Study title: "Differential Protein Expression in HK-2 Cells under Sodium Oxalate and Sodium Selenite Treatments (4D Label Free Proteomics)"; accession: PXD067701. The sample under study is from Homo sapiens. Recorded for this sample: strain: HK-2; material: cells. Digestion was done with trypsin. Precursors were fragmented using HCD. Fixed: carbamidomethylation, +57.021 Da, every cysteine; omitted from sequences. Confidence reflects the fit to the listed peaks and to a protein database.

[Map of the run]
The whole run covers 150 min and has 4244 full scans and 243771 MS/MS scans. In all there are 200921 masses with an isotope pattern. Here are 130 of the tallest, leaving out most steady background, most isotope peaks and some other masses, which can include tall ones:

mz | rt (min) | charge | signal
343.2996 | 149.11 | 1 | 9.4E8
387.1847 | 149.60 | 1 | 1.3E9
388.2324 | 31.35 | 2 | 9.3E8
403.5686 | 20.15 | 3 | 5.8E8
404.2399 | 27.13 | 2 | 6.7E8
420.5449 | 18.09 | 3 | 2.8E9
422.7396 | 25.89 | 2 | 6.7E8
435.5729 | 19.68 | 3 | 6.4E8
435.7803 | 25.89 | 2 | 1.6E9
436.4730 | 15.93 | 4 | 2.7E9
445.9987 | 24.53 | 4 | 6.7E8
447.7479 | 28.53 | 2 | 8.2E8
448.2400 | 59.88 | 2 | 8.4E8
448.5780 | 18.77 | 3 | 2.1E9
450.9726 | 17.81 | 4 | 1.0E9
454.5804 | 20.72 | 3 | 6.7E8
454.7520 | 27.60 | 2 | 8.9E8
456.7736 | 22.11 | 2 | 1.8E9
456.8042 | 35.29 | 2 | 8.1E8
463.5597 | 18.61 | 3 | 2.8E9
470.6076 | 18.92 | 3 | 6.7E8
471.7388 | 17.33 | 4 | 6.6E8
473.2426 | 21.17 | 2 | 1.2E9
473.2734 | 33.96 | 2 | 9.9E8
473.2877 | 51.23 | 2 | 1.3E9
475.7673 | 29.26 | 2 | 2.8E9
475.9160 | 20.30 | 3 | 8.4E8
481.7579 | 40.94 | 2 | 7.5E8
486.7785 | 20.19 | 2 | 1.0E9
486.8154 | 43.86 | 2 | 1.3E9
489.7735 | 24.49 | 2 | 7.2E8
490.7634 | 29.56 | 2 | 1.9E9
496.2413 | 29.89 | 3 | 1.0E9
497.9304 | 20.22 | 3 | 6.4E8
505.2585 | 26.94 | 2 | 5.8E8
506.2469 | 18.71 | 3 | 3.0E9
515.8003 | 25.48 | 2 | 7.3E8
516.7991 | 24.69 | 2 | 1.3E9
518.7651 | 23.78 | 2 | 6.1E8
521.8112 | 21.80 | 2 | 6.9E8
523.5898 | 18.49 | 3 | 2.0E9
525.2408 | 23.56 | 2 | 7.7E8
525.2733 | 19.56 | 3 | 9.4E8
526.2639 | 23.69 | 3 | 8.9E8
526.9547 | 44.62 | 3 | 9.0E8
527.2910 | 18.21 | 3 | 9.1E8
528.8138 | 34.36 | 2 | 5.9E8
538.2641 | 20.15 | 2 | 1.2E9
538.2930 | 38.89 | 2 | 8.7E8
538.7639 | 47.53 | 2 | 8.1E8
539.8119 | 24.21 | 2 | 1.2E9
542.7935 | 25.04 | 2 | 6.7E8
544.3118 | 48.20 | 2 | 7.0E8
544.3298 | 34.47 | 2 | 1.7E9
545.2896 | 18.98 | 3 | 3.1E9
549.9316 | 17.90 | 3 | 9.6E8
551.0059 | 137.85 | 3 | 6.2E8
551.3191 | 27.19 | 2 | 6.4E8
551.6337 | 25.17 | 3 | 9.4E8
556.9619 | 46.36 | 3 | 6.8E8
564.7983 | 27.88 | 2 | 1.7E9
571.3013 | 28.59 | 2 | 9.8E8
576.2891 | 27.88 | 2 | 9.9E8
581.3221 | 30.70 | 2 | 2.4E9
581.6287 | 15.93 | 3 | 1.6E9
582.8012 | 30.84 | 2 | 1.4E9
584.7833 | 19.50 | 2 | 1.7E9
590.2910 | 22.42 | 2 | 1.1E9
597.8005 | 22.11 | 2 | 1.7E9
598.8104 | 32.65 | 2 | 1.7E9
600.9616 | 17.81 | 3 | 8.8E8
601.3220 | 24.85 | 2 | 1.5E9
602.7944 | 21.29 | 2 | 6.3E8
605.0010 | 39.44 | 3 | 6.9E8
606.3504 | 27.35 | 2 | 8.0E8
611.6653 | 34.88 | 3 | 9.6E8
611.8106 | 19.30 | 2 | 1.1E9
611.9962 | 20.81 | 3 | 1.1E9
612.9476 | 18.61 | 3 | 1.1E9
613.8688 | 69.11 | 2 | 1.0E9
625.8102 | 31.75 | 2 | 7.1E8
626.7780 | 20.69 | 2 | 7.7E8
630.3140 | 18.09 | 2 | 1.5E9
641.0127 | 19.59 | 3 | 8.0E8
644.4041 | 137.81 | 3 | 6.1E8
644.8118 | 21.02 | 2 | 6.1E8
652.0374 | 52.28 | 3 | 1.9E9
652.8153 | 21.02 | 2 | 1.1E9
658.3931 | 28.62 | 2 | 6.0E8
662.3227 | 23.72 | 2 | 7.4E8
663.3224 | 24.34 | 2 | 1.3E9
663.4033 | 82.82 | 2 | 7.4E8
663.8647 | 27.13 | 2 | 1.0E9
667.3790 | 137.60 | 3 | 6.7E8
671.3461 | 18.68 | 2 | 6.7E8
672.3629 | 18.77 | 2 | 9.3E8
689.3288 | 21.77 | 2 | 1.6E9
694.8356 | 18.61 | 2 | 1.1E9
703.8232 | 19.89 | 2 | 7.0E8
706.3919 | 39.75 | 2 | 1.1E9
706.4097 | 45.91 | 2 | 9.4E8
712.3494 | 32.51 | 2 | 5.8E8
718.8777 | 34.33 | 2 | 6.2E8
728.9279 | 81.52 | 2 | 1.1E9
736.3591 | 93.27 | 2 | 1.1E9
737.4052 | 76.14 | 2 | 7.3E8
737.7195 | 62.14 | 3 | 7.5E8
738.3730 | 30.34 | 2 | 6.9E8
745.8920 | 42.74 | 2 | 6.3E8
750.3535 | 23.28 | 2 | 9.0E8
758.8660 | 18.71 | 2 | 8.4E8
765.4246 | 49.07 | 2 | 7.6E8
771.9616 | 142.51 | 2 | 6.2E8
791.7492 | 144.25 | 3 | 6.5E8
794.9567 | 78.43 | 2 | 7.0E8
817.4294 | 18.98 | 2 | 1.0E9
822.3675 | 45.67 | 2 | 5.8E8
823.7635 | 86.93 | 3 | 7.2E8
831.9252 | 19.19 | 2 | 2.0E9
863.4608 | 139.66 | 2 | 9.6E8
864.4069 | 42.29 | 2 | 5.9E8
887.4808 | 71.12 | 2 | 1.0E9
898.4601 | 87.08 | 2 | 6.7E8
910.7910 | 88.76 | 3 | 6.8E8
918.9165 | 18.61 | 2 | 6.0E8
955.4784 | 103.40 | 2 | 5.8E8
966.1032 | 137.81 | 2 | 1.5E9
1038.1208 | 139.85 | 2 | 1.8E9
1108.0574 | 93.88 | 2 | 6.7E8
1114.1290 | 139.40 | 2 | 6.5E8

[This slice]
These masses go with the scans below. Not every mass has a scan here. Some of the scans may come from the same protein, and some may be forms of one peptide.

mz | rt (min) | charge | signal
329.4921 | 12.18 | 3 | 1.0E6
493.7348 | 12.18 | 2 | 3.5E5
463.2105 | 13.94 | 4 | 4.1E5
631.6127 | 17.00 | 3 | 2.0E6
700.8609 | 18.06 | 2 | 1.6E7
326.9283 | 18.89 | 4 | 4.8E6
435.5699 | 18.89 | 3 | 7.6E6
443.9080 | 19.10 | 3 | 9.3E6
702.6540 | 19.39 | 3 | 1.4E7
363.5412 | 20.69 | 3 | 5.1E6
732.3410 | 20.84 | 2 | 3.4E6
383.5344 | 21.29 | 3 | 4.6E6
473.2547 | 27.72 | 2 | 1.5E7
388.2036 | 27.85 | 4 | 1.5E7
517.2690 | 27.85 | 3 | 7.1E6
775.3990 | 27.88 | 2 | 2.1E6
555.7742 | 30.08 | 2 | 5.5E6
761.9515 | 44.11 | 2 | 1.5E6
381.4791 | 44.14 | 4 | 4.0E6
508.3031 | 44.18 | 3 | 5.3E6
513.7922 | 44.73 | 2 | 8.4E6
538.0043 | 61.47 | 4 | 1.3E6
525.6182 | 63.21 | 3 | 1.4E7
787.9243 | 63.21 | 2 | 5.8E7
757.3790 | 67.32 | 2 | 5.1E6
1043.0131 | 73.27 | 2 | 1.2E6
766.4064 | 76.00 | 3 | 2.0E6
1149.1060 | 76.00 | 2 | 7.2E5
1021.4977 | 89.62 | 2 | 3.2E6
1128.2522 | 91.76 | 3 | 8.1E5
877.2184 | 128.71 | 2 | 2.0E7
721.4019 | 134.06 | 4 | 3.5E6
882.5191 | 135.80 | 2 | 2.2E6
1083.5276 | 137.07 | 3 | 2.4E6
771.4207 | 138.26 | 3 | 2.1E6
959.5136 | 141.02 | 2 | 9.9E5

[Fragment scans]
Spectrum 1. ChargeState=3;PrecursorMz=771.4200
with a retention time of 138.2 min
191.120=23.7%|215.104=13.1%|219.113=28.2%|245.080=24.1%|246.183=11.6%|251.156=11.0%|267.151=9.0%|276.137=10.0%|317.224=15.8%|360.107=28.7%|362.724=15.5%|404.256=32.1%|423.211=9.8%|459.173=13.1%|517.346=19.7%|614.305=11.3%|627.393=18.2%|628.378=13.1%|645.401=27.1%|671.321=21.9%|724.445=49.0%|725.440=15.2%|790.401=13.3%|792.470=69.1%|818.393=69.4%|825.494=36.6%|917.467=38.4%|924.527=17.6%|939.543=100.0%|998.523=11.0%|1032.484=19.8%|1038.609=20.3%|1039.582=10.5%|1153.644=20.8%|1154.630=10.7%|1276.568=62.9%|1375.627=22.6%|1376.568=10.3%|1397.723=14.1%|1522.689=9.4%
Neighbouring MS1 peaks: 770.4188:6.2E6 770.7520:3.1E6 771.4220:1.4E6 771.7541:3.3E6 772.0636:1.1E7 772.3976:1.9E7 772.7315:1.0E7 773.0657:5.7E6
Fragment annotation: [(627.393, "y5"), (724.445, "y6"), (362.724, "y6^2"), (825.494, "y7"), (219.113, "b2"), (191.120, "a2")]
Peptide call: AFVFDVIHEGCLVTPPELLR
Estimated probability: 60%
Protein: Peroxisomal carnitine O-octanoyltransferase (CROT, Q9UKG9), if the peptide is right

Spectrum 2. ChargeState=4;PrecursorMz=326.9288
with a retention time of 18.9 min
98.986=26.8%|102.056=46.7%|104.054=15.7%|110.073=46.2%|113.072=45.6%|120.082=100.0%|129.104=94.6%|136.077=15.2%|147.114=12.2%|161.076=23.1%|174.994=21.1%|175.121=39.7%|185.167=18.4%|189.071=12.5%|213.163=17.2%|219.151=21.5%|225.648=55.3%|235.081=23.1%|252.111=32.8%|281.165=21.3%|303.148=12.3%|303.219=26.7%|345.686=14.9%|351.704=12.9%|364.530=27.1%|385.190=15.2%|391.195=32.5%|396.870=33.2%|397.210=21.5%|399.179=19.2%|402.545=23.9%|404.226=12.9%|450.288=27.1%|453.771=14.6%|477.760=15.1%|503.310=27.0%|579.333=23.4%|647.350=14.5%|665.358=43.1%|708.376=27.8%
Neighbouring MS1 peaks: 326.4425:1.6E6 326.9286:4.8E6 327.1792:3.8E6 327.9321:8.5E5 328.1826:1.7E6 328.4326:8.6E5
Fragment annotation: [(175.121, "y1"), (303.219, "y2"), (450.288, "y3"), (225.648, "y3^2"), (579.333, "y4"), (708.376, "y5"), (404.226, "y6^2"), (477.760, "y7^2"), (364.530, "y8^3"), (402.545, "y9^3"), (281.165, "y4-H2O^2"), (345.686, "y5-H2O^2"), (252.111, "int. NH"), (102.056, "immonium E"), (110.073, "immonium H"), (120.082, "immonium F")]
Peptide call: VNHFVEEFKR
Estimated probability: 99%
Protein: Heat shock 70 kDa protein 1A (HSPA1A, P0DMV8)

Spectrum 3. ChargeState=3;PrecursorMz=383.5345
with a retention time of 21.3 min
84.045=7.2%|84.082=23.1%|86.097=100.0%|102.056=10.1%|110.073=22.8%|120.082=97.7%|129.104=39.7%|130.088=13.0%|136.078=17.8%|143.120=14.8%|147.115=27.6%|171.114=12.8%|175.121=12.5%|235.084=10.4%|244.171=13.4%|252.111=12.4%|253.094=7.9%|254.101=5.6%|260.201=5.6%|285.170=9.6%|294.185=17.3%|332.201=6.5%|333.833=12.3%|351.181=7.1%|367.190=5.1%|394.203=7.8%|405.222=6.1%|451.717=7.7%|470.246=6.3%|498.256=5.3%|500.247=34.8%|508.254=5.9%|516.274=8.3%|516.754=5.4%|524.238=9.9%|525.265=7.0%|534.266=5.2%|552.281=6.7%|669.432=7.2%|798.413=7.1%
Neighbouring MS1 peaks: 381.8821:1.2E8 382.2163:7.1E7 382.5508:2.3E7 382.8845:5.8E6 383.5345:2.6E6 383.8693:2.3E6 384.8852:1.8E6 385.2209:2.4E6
Against scan 2, this peptide measures about 156.10 Da lighter. Moved by the same mass: scan 2's y2 to 147.115 (y1 here), y3 to 294.185 (y2 here), y5 to 552.281 (y4 here).
Fragment annotation: [(147.115, "y1"), (294.185, "y2"), (552.281, "y4"), (798.413, "y6"), (525.265, "y8^2"), (351.181, "b3"), (498.256, "b4"), (129.104, "y1-H2O"), (130.088, "y1-NH3"), (405.222, "y3-H2O"), (534.266, "y4-H2O"), (516.754, "y8-NH3^2"), (84.045, "immonium E-H2O"), (84.082, "immonium K-NH3"), (102.056, "immonium E"), (110.073, "immonium H"), (120.082, "immonium F")]
Peptide call: VNHFVEEFK
Estimated probability: 99%
Protein: Heat shock 70 kDa protein 1A (HSPA1A, P0DMV8)

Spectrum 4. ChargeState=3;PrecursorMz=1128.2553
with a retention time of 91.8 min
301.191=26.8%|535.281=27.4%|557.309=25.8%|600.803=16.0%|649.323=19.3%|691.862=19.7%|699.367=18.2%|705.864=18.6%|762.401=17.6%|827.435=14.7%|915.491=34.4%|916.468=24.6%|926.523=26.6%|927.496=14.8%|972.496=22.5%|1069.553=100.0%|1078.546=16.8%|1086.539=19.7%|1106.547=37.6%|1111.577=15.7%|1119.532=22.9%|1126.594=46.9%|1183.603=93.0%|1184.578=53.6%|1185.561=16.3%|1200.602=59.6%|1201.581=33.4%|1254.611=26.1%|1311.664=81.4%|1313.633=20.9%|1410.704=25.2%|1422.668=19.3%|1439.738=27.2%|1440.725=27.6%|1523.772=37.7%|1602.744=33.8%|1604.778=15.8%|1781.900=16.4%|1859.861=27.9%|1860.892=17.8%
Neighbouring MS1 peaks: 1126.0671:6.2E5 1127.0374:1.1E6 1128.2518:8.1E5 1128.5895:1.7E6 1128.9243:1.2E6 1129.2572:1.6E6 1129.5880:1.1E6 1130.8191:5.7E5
Fragment annotation: [(301.191, "y3"), (557.309, "y6"), (915.491, "y10"), (972.496, "y11"), (1069.553, "y12"), (535.281, "y12^2"), (1183.603, "y14"), (1254.611, "y15"), (1311.664, "y16"), (1439.738, "y17"), (1602.744, "y18"), (699.367, "b5"), (827.435, "b6"), (926.523, "b7"), (1086.539, "b8"), (1200.602, "b9"), (600.803, "b9^2"), (649.323, "b10^2"), (1410.704, "b11"), (705.864, "b11^2"), (1523.772, "b12"), (762.401, "b12^2"), (1422.668, "y17-NH3"), (1604.778, "y32-H2O^2")]
Peptide call: RK[+43.0058]ELEQVCNPIISGLYQGAGGPGPGGFGAQGPK
Estimated probability: 85%
Protein: Heat shock 70 kDa protein 1A (HSPA1A, P0DMV8)

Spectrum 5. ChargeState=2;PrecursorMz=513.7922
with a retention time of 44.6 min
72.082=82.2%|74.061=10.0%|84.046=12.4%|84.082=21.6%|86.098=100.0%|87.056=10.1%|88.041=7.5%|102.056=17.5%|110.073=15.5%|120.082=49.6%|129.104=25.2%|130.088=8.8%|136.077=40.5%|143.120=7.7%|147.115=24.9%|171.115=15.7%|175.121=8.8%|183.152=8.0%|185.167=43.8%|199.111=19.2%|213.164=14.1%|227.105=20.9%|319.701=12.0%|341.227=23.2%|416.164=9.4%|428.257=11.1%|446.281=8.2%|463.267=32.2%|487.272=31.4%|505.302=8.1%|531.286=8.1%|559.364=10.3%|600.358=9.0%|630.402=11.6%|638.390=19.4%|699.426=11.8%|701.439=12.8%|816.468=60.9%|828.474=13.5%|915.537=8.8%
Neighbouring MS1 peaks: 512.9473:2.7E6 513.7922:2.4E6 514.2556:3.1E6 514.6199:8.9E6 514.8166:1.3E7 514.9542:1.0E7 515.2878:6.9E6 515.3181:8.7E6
Fragment annotation: [(147.115, "y1"), (487.272, "y4"), (600.358, "y5"), (699.426, "y6"), (828.474, "y7"), (463.267, "y8^2"), (199.111, "b2"), (129.104, "y1-H2O"), (130.088, "y1-NH3"), (74.061, "a1"), (171.115, "a2"), (185.167, "int. VL-CO"), (213.164, "int. VL"), (227.105, "int. PE"), (72.082, "immonium V"), (84.046, "immonium E-H2O"), (84.082, "immonium K-NH3"), (86.098, "immonium L/I"), (102.056, "immonium E")]
Peptide call: TPEVLPGWK
Estimated probability: 99%
Protein: MICOS complex subunit MIC60 (IMMT, Q16891)

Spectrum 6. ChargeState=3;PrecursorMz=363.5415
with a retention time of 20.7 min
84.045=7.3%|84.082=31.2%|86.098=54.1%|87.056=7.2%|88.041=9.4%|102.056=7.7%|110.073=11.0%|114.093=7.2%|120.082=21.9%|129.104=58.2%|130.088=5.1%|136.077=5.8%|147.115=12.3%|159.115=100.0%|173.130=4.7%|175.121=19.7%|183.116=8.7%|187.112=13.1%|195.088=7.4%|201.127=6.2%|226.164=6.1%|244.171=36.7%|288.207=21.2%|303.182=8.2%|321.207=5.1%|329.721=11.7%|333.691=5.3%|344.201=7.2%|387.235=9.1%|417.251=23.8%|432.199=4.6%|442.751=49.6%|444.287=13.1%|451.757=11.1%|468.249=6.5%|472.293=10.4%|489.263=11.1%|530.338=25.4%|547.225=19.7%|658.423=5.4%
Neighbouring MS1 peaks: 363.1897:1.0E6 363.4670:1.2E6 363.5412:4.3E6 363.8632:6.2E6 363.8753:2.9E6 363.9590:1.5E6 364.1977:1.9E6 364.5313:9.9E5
Fragment annotation: [(175.121, "y1"), (288.207, "y2"), (417.251, "y3"), (530.338, "y4"), (329.721, "y5^2"), (387.235, "y6^2"), (451.757, "y7^2"), (187.112, "b2"), (321.207, "y5-NH3^2"), (442.751, "y7-H2O^2"), (159.115, "a2"), (84.045, "immonium E-H2O"), (84.082, "immonium K-NH3"), (86.098, "immonium L/I"), (88.041, "immonium D"), (102.056, "immonium E")]
Peptide call: SVEDKLELR
Estimated probability: 99%
Protein: THO complex subunit 7 (THOC7, Q6I9Y2)

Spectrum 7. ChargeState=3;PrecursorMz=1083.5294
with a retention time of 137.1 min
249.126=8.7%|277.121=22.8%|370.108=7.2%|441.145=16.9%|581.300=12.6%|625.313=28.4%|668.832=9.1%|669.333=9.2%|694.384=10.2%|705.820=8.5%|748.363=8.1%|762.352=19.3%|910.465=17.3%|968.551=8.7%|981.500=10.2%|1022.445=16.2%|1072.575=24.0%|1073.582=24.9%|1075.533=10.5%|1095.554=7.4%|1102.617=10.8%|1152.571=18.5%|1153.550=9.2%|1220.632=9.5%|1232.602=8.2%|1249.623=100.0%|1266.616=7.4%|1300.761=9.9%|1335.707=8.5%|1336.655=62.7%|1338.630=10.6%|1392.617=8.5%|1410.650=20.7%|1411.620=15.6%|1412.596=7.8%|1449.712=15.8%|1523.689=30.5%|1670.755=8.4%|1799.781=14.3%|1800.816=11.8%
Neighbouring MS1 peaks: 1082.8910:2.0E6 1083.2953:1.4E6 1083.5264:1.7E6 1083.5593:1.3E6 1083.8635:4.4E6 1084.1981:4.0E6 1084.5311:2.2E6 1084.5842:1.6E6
Fragment annotation: [(581.300, "y5"), (694.384, "y6"), (910.465, "y8"), (981.500, "y9"), (1095.554, "y10"), (1152.571, "y11"), (1249.623, "y12"), (625.313, "y12^2"), (1336.655, "y13"), (668.832, "y13^2"), (1449.712, "y14"), (277.121, "b2"), (1022.445, "b9"), (1410.650, "b13"), (705.820, "b13^2"), (1523.689, "b14"), (762.352, "b14^2"), (1670.755, "b15"), (1799.781, "b16"), (1232.602, "y12-NH3"), (1392.617, "b13-H2O"), (249.126, "a2"), (669.333, "y13^2+i")]
Peptide call: EFAYGGHPYPFSGIFEISPGNASELGETFK
Estimated probability: 90%
Protein: Deubiquitinase DESI2 (DESI2, Q9BSY9)

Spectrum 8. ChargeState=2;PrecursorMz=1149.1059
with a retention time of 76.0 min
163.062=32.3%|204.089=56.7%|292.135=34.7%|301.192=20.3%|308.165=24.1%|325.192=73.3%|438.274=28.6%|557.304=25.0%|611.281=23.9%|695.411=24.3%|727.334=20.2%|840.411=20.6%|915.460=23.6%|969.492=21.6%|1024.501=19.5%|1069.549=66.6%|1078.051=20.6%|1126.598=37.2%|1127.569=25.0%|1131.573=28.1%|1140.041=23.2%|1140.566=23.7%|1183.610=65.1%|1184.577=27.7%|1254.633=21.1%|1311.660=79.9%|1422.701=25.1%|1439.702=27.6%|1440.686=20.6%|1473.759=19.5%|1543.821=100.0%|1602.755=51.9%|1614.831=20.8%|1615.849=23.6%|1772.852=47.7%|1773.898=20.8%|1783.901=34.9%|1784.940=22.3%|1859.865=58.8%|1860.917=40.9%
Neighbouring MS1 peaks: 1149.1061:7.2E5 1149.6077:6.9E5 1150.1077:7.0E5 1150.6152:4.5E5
Compared with scan 4, the neutral mass is about 1085.55 Da lighter. Shared peaks include that scan's y3, y6, y12, y15, y16 and y18.
Fragment annotation: [(301.192, "y3"), (557.304, "y6"), (915.460, "y10"), (1069.549, "y12"), (1254.633, "y15"), (1311.660, "y16"), (1439.702, "y17"), (1602.755, "y18"), (1772.852, "y20"), (325.192, "b3"), (438.274, "b4"), (695.411, "b7"), (1422.701, "y17-NH3"), (308.165, "b3-NH3"), (969.492, "b9-NH3"), (1140.566, "p-NH3^2")]
Peptide call: NPIISGLYQGAGGPGPGGFGAQGPK
Estimated probability: 90%
Protein: Heat shock 70 kDa protein 1A (HSPA1A, P0DMV8)

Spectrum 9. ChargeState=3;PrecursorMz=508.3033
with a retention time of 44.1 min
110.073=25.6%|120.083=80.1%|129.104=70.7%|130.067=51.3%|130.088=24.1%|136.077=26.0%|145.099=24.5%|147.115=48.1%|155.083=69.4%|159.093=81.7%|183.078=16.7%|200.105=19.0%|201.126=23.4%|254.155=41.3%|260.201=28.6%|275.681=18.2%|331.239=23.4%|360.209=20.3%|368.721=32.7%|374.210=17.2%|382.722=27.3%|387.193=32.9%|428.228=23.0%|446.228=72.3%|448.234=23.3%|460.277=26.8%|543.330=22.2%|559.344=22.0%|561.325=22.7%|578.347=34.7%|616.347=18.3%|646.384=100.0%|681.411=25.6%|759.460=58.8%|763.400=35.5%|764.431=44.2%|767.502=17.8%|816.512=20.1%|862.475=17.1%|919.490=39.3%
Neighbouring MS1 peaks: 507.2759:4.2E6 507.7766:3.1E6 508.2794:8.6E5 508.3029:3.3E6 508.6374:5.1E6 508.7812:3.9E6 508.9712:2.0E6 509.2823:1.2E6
Fragment annotation: [(147.115, "y1"), (260.201, "y2"), (331.239, "y3"), (460.277, "y4"), (559.344, "y5"), (646.384, "y6"), (759.460, "y7"), (578.347, "b5"), (764.431, "b6"), (382.722, "b6^2"), (129.104, "y1-H2O"), (130.088, "y1-NH3"), (448.234, "b4-NH3"), (561.325, "b5-NH3"), (374.210, "b6-NH3^2"), (387.193, "int. SVEA"), (110.073, "immonium H"), (159.093, "immonium W")]
Peptide call: KAHQLWLSVEALK
Estimated probability: 99%
Protein: MICOS complex subunit MIC60 (IMMT, Q16891)

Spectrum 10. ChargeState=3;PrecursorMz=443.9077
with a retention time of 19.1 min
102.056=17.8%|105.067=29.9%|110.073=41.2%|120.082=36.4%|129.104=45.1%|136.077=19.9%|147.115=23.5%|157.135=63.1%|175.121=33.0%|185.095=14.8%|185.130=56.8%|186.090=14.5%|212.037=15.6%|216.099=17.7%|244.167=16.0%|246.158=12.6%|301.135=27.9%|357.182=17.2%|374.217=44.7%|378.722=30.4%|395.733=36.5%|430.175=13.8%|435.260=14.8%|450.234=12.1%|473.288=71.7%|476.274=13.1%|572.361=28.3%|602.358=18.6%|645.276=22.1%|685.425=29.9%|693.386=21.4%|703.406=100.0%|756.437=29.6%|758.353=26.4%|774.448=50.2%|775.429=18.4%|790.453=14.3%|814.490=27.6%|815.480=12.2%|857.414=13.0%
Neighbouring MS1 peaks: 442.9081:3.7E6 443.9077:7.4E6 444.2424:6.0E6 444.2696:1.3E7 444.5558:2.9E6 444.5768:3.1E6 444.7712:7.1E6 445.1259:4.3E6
Fragment annotation: [(175.121, "y1"), (246.158, "y2"), (374.217, "y3"), (473.288, "y4"), (572.361, "y5"), (814.490, "y7"), (476.274, "y8^2"), (216.099, "b2"), (645.276, "b5"), (758.353, "b6"), (857.414, "b7"), (430.175, "int. YHE"), (102.056, "immonium E"), (110.073, "immonium H"), (136.077, "immonium Y")]
Peptide call: SQYHELVVQAR
Estimated probability: 99%
Protein: MICOS complex subunit MIC60 (IMMT, Q16891)

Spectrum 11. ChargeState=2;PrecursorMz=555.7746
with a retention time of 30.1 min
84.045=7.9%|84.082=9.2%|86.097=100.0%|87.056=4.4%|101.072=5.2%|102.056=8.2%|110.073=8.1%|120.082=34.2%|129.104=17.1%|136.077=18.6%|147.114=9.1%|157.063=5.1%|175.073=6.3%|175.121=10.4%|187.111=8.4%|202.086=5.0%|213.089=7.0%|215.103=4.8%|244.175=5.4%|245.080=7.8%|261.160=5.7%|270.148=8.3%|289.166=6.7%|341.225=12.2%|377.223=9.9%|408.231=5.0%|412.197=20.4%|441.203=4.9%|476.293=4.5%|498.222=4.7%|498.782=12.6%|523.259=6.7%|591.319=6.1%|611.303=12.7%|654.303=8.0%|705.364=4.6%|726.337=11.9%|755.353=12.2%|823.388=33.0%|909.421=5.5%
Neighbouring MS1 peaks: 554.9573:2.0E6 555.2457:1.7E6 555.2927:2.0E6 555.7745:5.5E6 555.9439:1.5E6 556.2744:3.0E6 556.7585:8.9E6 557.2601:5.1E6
Fragment annotation: [(175.121, "y1"), (498.222, "y3"), (611.303, "y4"), (726.337, "y5"), (823.388, "y6"), (412.197, "y6^2"), (175.073, "b2"), (157.063, "b2-H2O"), (270.148, "b3-H2O"), (755.353, "b7-H2O"), (213.089, "int. PD"), (86.097, "immonium L/I"), (136.077, "immonium Y")]
Peptide call: SSLPDICYR
Estimated probability: 99%
Protein: CCHC-type zinc finger nucleic acid binding protein (CNBP, P62633)

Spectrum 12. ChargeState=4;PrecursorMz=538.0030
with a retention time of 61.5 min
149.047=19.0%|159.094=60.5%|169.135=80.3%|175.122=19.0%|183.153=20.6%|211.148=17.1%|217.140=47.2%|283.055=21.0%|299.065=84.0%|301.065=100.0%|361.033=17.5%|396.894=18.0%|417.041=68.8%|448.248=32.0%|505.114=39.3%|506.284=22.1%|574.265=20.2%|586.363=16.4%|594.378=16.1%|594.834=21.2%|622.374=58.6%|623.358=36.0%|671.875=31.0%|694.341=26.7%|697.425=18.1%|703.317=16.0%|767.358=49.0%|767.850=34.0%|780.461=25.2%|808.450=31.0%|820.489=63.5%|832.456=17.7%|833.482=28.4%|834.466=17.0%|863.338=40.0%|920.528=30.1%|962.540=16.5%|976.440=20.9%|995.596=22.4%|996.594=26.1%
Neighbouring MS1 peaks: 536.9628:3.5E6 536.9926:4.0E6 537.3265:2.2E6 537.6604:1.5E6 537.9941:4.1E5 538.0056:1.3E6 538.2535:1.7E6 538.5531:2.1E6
Fragment annotation: [(175.122, "y1"), (574.265, "y4"), (863.338, "y6"), (217.140, "a2")]
Peptide call: LMFSHPAFNQLCEHMMR
Estimated probability: 60%
Protein: FAST kinase domain-containing protein 2, mitochondrial (FASTKD2, Q9NYY8), if the peptide is right

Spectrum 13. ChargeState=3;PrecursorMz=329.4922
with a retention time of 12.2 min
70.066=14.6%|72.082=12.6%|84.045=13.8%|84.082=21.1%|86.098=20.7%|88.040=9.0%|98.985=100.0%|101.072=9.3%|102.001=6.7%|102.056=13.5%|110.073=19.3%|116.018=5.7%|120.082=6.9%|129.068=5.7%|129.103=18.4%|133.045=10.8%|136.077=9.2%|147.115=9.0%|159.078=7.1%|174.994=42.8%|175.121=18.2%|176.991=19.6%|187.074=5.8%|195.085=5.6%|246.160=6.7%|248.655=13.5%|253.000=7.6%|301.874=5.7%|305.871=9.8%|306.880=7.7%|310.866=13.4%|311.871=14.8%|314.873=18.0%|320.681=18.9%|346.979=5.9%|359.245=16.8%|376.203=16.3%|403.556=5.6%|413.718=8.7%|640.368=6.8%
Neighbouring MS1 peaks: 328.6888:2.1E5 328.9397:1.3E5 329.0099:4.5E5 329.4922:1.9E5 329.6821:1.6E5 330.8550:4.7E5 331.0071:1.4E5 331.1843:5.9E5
Fragment annotation: [(175.121, "y1"), (246.160, "y2"), (359.245, "y3"), (248.655, "y4^2"), (640.368, "y6"), (320.681, "y6^2"), (413.718, "y8^2"), (376.203, "y7-H2O^2"), (133.045, "a1"), (84.045, "immonium E-H2O"), (86.098, "immonium L/I"), (102.056, "immonium E"), (110.073, "immonium H")]
Peptide call: CGESGHLAR
Estimated probability: 99%
Protein: CCHC-type zinc finger nucleic acid binding protein (CNBP, P62633)

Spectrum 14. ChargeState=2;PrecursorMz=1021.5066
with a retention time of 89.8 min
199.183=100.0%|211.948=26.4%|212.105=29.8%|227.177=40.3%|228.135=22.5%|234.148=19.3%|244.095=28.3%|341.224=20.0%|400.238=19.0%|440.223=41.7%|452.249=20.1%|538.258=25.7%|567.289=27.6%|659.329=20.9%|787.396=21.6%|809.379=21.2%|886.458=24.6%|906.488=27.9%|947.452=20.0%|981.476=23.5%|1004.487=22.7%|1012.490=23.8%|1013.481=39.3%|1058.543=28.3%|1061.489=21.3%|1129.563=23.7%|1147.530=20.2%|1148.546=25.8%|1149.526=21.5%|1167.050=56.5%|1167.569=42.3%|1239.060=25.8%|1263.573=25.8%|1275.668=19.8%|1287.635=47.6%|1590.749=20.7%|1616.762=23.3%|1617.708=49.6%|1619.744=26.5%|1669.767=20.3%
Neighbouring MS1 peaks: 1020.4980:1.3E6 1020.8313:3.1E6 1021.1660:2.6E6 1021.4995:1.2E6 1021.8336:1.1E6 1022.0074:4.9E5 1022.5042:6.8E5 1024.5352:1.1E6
Fragment annotation: [(234.148, "y2"), (452.249, "y4"), (567.289, "y5"), (981.476, "y9"), (1061.489, "b9"), (1148.546, "b10"), (1263.573, "b11"), (1590.749, "b14"), (1012.490, "p-H2O^2")]
Peptide call: KLSEECNSLSDVLDAFSK
Estimated probability: 90%
Protein: FAST kinase domain-containing protein 2, mitochondrial (FASTKD2, Q9NYY8)

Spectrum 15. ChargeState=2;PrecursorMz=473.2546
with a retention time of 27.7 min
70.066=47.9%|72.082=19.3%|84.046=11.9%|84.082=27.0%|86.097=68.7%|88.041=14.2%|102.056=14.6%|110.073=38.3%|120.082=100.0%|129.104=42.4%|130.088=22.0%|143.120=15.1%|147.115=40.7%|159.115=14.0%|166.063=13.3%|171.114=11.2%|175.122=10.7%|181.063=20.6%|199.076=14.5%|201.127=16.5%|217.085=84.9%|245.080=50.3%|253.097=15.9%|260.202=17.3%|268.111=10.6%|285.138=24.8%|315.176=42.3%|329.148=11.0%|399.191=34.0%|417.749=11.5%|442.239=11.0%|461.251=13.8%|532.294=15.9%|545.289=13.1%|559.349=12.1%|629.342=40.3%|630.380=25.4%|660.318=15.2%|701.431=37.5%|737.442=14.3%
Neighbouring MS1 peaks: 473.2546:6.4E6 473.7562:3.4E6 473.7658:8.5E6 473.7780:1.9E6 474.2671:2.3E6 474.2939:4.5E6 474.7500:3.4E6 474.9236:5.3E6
Fragment annotation: [(147.115, "y1"), (260.202, "y2"), (559.349, "y5"), (630.380, "y6"), (701.431, "y7"), (245.080, "b2"), (129.104, "y1-H2O"), (130.088, "y1-NH3"), (88.041, "a1"), (217.085, "a2"), (329.148, "int. AADA"), (84.046, "immonium E-H2O"), (84.082, "immonium K-NH3"), (86.097, "immonium L/I"), (102.056, "immonium E")]
Peptide call: DEAADALLK
Estimated probability: 99%
Protein: MICOS complex subunit MIC60 (IMMT, Q16891)

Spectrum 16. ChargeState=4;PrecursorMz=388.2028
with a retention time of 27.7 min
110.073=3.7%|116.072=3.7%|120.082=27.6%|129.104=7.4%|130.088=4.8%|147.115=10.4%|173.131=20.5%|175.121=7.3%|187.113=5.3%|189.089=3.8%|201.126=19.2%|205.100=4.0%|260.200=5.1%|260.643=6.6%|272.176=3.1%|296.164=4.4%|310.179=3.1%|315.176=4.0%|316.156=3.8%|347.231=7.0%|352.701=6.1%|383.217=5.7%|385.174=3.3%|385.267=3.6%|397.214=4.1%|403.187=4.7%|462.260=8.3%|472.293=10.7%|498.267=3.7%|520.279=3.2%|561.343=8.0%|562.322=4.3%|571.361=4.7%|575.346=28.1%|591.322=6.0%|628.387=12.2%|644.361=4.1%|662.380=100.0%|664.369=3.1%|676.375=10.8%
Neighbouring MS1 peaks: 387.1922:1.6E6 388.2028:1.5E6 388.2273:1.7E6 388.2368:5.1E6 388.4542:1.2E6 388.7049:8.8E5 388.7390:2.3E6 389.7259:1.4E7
Fragment annotation: [(175.121, "y1"), (383.217, "y3"), (520.279, "y4"), (260.643, "y4^2"), (591.322, "y5"), (296.164, "y5^2"), (352.701, "y6^2"), (189.089, "b2"), (110.073, "immonium H")]
Peptide call: STDDLNSLIAHAHR
Estimated probability: 85%
Protein: MICOS complex subunit MIC60 (IMMT, Q16891)

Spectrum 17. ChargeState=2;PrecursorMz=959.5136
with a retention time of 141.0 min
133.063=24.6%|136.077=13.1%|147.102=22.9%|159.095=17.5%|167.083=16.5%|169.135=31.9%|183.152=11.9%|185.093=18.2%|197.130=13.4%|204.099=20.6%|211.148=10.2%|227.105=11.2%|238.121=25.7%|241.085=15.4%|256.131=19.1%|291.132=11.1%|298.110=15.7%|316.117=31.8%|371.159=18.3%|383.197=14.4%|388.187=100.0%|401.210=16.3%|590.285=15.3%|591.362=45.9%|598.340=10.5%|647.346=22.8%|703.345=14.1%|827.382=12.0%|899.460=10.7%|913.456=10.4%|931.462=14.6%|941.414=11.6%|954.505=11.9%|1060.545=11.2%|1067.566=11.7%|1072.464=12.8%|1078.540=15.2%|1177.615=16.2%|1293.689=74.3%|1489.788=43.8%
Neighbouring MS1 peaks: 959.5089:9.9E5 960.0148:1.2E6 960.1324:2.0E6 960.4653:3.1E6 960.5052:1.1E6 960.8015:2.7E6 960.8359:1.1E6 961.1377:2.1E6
Fragment annotation: [(591.362, "y5"), (954.505, "y8"), (1293.689, "y11"), (647.346, "y11^2"), (1489.788, "y13"), (316.117, "b3"), (241.085, "b2-H2O"), (298.110, "b3-H2O")]
Peptide call: EEGLPVPELFTDPLFSK
Estimated probability: 90%
Protein: Peroxisomal carnitine O-octanoyltransferase (CROT, Q9UKG9)

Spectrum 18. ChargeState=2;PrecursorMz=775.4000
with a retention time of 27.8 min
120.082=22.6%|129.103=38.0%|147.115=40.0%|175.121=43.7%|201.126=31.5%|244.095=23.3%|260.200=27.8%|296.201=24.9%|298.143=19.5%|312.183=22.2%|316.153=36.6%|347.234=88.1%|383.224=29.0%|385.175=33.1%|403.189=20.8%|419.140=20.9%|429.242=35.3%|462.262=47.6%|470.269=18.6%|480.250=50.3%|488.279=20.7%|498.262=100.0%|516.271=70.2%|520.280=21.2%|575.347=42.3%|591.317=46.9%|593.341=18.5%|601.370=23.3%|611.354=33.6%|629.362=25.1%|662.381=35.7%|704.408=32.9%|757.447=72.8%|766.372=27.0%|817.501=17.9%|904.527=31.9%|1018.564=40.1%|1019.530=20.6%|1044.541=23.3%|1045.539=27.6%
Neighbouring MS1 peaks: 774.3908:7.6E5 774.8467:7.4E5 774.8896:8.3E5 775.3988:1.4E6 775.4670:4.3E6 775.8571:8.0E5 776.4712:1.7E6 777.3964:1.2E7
The same neutral mass as scan 16, at another charge and at about the same time. Shared peaks include that scan's y1, y3, y4 and y5.
Fragment annotation: [(175.121, "y1"), (312.183, "y2"), (383.224, "y3"), (520.280, "y4"), (591.317, "y5"), (704.408, "y6"), (817.501, "y7"), (904.527, "y8"), (1018.564, "y9"), (419.140, "b4")]
Peptide call: STDDLNSLIAHAHR
Estimated probability: 99%
Protein: MICOS complex subunit MIC60 (IMMT, Q16891)

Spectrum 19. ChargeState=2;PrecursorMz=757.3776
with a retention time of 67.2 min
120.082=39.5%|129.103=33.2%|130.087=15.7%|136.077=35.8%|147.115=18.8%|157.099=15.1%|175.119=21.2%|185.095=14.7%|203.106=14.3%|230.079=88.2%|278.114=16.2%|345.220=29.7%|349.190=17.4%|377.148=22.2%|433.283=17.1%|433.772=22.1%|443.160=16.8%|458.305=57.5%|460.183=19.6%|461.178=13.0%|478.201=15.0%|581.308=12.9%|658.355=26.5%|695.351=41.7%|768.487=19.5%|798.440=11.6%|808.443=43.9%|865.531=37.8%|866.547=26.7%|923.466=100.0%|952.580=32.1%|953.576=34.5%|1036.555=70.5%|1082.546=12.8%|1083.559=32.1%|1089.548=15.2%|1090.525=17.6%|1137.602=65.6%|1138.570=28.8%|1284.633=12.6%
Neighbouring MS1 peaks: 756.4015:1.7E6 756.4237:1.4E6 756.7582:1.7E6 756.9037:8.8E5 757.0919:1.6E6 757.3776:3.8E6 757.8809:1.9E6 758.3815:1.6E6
Fragment annotation: [(175.119, "y1"), (581.308, "y5"), (695.351, "y6"), (808.443, "y7"), (923.466, "y8"), (1036.555, "y9"), (1137.602, "y10"), (230.079, "b2"), (377.148, "b3"), (478.201, "b4"), (460.183, "b4-H2O"), (461.178, "b4-NH3"), (120.082, "immonium F"), (136.077, "immonium Y")]
Peptide call: DNFTLDINTAYAR
Estimated probability: 99%
Protein: MICOS complex subunit MIC60 (IMMT, Q16891)

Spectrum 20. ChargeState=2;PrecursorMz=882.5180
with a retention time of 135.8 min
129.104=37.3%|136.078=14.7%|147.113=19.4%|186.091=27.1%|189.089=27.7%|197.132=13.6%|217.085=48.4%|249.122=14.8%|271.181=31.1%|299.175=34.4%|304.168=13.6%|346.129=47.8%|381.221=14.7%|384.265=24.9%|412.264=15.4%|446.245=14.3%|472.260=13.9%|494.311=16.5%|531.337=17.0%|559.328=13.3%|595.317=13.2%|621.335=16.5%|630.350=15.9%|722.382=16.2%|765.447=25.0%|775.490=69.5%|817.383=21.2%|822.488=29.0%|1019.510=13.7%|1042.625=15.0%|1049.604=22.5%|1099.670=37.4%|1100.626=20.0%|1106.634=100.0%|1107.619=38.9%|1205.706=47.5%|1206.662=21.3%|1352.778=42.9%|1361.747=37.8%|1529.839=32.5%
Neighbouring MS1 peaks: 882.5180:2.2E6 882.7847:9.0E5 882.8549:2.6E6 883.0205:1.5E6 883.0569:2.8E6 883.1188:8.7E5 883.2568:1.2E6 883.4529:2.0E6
Fragment annotation: [(147.113, "y1"), (381.221, "y3"), (494.311, "y4"), (765.447, "y7"), (822.488, "y8"), (1049.604, "y11"), (1106.634, "y12"), (1205.706, "y13"), (1352.778, "y14"), (186.091, "b3"), (299.175, "b4"), (412.264, "b5"), (559.328, "b6"), (129.104, "y1-H2O"), (271.181, "a4"), (384.265, "a5"), (531.337, "a6"), (304.168, "int. FVG"), (136.078, "immonium Y")]
Peptide call: GAGLLFVGGGIGGTILYAK
Estimated probability: 99%
Protein: MICOS complex subunit MIC60 (IMMT, Q16891)

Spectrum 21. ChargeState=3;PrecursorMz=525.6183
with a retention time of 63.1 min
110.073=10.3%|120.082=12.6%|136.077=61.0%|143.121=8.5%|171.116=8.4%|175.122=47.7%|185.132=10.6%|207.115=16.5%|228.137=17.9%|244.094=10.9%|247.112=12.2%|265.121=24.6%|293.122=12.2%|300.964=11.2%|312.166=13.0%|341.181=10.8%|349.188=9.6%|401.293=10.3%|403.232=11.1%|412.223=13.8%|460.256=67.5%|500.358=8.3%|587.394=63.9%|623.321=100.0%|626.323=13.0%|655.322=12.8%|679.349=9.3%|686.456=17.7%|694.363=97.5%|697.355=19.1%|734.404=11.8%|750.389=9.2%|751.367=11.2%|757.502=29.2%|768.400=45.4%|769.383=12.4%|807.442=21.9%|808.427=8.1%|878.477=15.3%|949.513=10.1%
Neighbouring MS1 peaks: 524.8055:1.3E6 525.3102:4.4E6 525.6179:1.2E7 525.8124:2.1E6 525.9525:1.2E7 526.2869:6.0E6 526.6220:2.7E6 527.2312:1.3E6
Fragment annotation: [(175.122, "y1"), (403.232, "y3"), (460.256, "y4"), (623.321, "y5"), (312.166, "y5^2"), (694.363, "y6"), (807.442, "y7"), (878.477, "y8"), (949.513, "y9"), (228.137, "b2"), (626.323, "b6"), (697.355, "b7"), (768.400, "b8"), (679.349, "b7-H2O"), (750.389, "b8-H2O"), (751.367, "b8-NH3"), (143.121, "int. GL-CO"), (171.116, "int. GL"), (185.132, "int. AI"), (244.094, "int. NE"), (412.223, "int. PTAAA"), (136.077, "immonium Y")]
Peptide call: INEPTAAAIAYGLDR
Estimated probability: 99%
Protein: Heat shock 70 kDa protein 1A (HSPA1A, P0DMV8) (or a close relative)

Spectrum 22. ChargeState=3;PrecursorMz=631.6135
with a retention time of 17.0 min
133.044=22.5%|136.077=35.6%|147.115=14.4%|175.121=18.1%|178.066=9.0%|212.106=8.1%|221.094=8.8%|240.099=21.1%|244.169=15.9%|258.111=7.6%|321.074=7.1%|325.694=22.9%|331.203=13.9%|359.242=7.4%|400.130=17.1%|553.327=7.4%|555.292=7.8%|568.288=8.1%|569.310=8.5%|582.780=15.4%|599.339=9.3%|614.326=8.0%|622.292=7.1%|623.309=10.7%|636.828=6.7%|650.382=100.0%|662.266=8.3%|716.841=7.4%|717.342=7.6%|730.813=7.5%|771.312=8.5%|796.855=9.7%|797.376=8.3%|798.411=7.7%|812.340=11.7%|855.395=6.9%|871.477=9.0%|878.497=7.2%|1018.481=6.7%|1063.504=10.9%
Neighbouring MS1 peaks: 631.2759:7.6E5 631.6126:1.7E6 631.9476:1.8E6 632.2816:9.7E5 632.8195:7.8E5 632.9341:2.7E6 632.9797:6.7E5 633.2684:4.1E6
Fragment annotation: none made
Peptide call: unidentified

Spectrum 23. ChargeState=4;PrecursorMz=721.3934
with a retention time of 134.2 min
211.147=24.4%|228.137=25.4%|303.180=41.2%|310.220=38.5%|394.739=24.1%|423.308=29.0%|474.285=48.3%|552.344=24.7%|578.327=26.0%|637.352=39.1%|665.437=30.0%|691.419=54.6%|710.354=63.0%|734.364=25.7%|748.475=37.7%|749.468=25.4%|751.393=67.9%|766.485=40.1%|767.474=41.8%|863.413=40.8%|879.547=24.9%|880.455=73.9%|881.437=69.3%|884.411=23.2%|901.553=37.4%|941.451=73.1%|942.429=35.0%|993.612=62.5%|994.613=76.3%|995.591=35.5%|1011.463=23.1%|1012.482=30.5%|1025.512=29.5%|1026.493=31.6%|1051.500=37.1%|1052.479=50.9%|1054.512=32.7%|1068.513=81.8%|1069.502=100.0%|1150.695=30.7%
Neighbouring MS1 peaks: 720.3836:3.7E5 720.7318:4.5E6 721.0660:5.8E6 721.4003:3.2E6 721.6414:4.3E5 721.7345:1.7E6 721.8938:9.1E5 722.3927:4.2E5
Fragment annotation: [(710.354, "y6"), (884.411, "y8"), (1054.512, "y10"), (734.364, "y14^2"), (578.327, "b5"), (691.419, "b6"), (394.739, "b7^2"), (901.553, "b8")]
Peptide call: LHDLVLPLVMGVQQGEVLGSSPYTSSR
Estimated probability: 90%
Protein: Proline-, glutamic acid- and leucine-rich protein 1 (PELP1, Q8IZL8)

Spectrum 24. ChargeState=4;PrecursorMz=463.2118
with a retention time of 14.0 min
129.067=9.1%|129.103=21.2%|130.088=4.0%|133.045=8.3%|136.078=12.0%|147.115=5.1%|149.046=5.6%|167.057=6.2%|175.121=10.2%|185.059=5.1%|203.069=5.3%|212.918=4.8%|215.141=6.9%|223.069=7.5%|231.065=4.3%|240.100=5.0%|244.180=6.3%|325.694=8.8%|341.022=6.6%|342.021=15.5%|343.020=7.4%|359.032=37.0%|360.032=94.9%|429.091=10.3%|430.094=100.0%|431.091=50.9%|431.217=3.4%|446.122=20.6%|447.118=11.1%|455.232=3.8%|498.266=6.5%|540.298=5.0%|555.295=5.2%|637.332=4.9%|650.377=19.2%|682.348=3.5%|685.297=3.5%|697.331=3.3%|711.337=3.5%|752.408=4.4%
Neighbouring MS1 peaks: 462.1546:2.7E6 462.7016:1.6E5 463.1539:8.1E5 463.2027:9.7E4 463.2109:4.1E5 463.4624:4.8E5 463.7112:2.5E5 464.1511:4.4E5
Fragment annotation: [(175.121, "y1"), (650.377, "y6"), (325.694, "y6^2"), (498.266, "y9^2"), (555.295, "y10^2"), (240.100, "b2-H2O"), (133.045, "immonium C(cam)"), (136.078, "immonium Y")]
Peptide call: EQCCYNCGKPGHLAR
Estimated probability: 90%
Protein: CCHC-type zinc finger nucleic acid binding protein (CNBP, P62633)

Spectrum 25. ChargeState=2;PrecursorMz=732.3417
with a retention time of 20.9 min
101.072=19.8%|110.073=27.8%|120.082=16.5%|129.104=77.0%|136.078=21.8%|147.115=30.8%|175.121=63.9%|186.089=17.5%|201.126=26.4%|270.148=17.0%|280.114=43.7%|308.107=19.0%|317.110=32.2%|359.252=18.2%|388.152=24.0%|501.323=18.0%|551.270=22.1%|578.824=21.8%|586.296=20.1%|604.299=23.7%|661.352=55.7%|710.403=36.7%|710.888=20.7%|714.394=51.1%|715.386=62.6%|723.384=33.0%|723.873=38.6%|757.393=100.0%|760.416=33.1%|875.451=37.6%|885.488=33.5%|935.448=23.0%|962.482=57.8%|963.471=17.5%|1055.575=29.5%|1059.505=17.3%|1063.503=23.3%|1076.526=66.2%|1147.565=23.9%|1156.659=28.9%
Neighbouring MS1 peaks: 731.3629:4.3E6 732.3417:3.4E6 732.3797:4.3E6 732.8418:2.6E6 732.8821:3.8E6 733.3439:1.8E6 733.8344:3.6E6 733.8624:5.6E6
Fragment annotation: [(175.121, "y1"), (501.323, "y5"), (661.352, "y6"), (760.416, "y7"), (875.451, "y8"), (962.482, "y9"), (1076.526, "y10"), (1147.565, "y11"), (317.110, "b3"), (388.152, "b4"), (1059.505, "y10-NH3")]
Peptide call: DSNANSDVCAAALR
Estimated probability: 99%
Protein: Proline-, glutamic acid- and leucine-rich protein 1 (PELP1, Q8IZL8)

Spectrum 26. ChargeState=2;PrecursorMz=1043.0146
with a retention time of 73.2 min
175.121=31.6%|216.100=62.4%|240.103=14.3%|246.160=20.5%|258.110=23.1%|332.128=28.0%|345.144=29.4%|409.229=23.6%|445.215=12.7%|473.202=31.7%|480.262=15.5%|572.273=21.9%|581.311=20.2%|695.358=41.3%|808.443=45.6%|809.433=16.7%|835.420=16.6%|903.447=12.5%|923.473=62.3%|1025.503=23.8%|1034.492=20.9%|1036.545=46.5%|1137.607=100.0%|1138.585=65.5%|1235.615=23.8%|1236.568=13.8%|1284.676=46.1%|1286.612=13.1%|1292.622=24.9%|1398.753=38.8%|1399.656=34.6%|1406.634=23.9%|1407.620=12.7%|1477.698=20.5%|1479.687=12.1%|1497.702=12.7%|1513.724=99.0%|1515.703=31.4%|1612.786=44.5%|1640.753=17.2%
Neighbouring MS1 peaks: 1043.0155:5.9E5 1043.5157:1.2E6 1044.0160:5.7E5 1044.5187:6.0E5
Relative to scan 19, the neutral mass is about 571.27 Da heavier. Shared peaks include that scan's y1, y5, y6, y7, y8, y9 and y10.
Fragment annotation: [(175.121, "y1"), (246.160, "y2"), (409.229, "y3"), (480.262, "y4"), (581.311, "y5"), (695.358, "y6"), (808.443, "y7"), (923.473, "y8"), (1036.545, "y9"), (1137.607, "y10"), (1284.676, "y11"), (1513.724, "y13"), (1612.786, "y14"), (216.100, "b2"), (345.144, "b3"), (473.202, "b4"), (572.273, "b5"), (1034.492, "p-NH3^2"), (240.103, "int. QE-H2O"), (258.110, "int. QE")]
Peptide call: SQEQVDNFTLDINTAYAR
Estimated probability: 99%
Protein: MICOS complex subunit MIC60 (IMMT, Q16891)

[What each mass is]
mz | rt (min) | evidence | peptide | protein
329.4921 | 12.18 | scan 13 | CGESGHLAR | CNBP
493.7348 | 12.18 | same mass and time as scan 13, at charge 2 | CGESGHLAR | CNBP
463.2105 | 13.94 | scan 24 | EQCCYNCGKPGHLAR | CNBP
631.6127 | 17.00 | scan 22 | unknown | -
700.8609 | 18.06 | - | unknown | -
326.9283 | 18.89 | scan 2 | VNHFVEEFKR | HSPA1A
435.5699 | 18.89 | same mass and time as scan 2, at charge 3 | VNHFVEEFKR | HSPA1A
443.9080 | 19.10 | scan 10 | SQYHELVVQAR | IMMT
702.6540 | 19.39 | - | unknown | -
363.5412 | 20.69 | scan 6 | SVEDKLELR | THOC7
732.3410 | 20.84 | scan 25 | DSNANSDVCAAALR | PELP1
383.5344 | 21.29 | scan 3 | VNHFVEEFK | HSPA1A
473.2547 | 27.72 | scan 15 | DEAADALLK | IMMT
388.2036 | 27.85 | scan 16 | STDDLNSLIAHAHR | IMMT
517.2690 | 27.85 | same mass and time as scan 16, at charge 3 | STDDLNSLIAHAHR | IMMT
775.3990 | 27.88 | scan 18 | STDDLNSLIAHAHR | IMMT
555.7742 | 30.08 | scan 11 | SSLPDICYR | CNBP
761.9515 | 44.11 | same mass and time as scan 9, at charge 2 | KAHQLWLSVEALK | IMMT
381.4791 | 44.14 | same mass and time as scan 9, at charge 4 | KAHQLWLSVEALK | IMMT
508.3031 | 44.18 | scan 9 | KAHQLWLSVEALK | IMMT
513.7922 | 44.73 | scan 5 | TPEVLPGWK | IMMT
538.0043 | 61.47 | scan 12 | LMFSHPAFNQLCEHMMR (uncertain) | FASTKD2, if the peptide is right
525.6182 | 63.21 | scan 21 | INEPTAAAIAYGLDR | HSPA1A (or a close relative)
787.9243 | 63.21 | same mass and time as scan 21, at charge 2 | INEPTAAAIAYGLDR | HSPA1A (or a close relative)
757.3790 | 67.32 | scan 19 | DNFTLDINTAYAR | IMMT
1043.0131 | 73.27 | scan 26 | SQEQVDNFTLDINTAYAR | IMMT
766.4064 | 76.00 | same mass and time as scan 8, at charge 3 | NPIISGLYQGAGGPGPGGFGAQGPK | HSPA1A
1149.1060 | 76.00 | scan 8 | NPIISGLYQGAGGPGPGGFGAQGPK | HSPA1A
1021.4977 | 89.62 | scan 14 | KLSEECNSLSDVLDAFSK | FASTKD2
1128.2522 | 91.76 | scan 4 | RK[+43.0058]ELEQVCNPIISGLYQGAGGPGPGGFGAQGPK | HSPA1A
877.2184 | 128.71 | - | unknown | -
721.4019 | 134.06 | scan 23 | LHDLVLPLVMGVQQGEVLGSSPYTSSR | PELP1
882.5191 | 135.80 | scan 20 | GAGLLFVGGGIGGTILYAK | IMMT
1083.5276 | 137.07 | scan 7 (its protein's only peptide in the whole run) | EFAYGGHPYPFSGIFEISPGNASELGETFK | DESI2 (rests on one peptide)
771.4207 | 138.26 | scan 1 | AFVFDVIHEGCLVTPPELLR (uncertain) | CROT, if the peptide is right
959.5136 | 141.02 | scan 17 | EEGLPVPELFTDPLFSK | CROT

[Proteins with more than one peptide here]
- Scans 2, 3, 4, 8 and 21: 5 peptides of Heat shock 70 kDa protein 1A (HSPA1A, P0DMV8). These scans cover residues 173-187, 238-247 and 596-628 of its 641 residues. 1 of the peptides could also come from a close relative.
- Scans 5, 9, 10, 15, 16, 18, 19, 20 and 26: 8 peptides of MICOS complex subunit MIC60 (IMMT, Q16891). These scans cover residues 48-66, 289-297, 356-366, 377-385, 397-410, 528-545 and 565-577 of its 758 residues.
- Scans 11, 13 and 24: 3 peptides of CCHC-type zinc finger nucleic acid binding protein (CNBP, P62633). These scans cover residues 48-56, 95-109 and 161-169 of its 177 residues.
- Scans 23 and 25: 2 peptides of Proline-, glutamic acid- and leucine-rich protein 1 (PELP1, Q8IZL8). These scans cover residues 514-527 and 548-574 of its 1130 residues.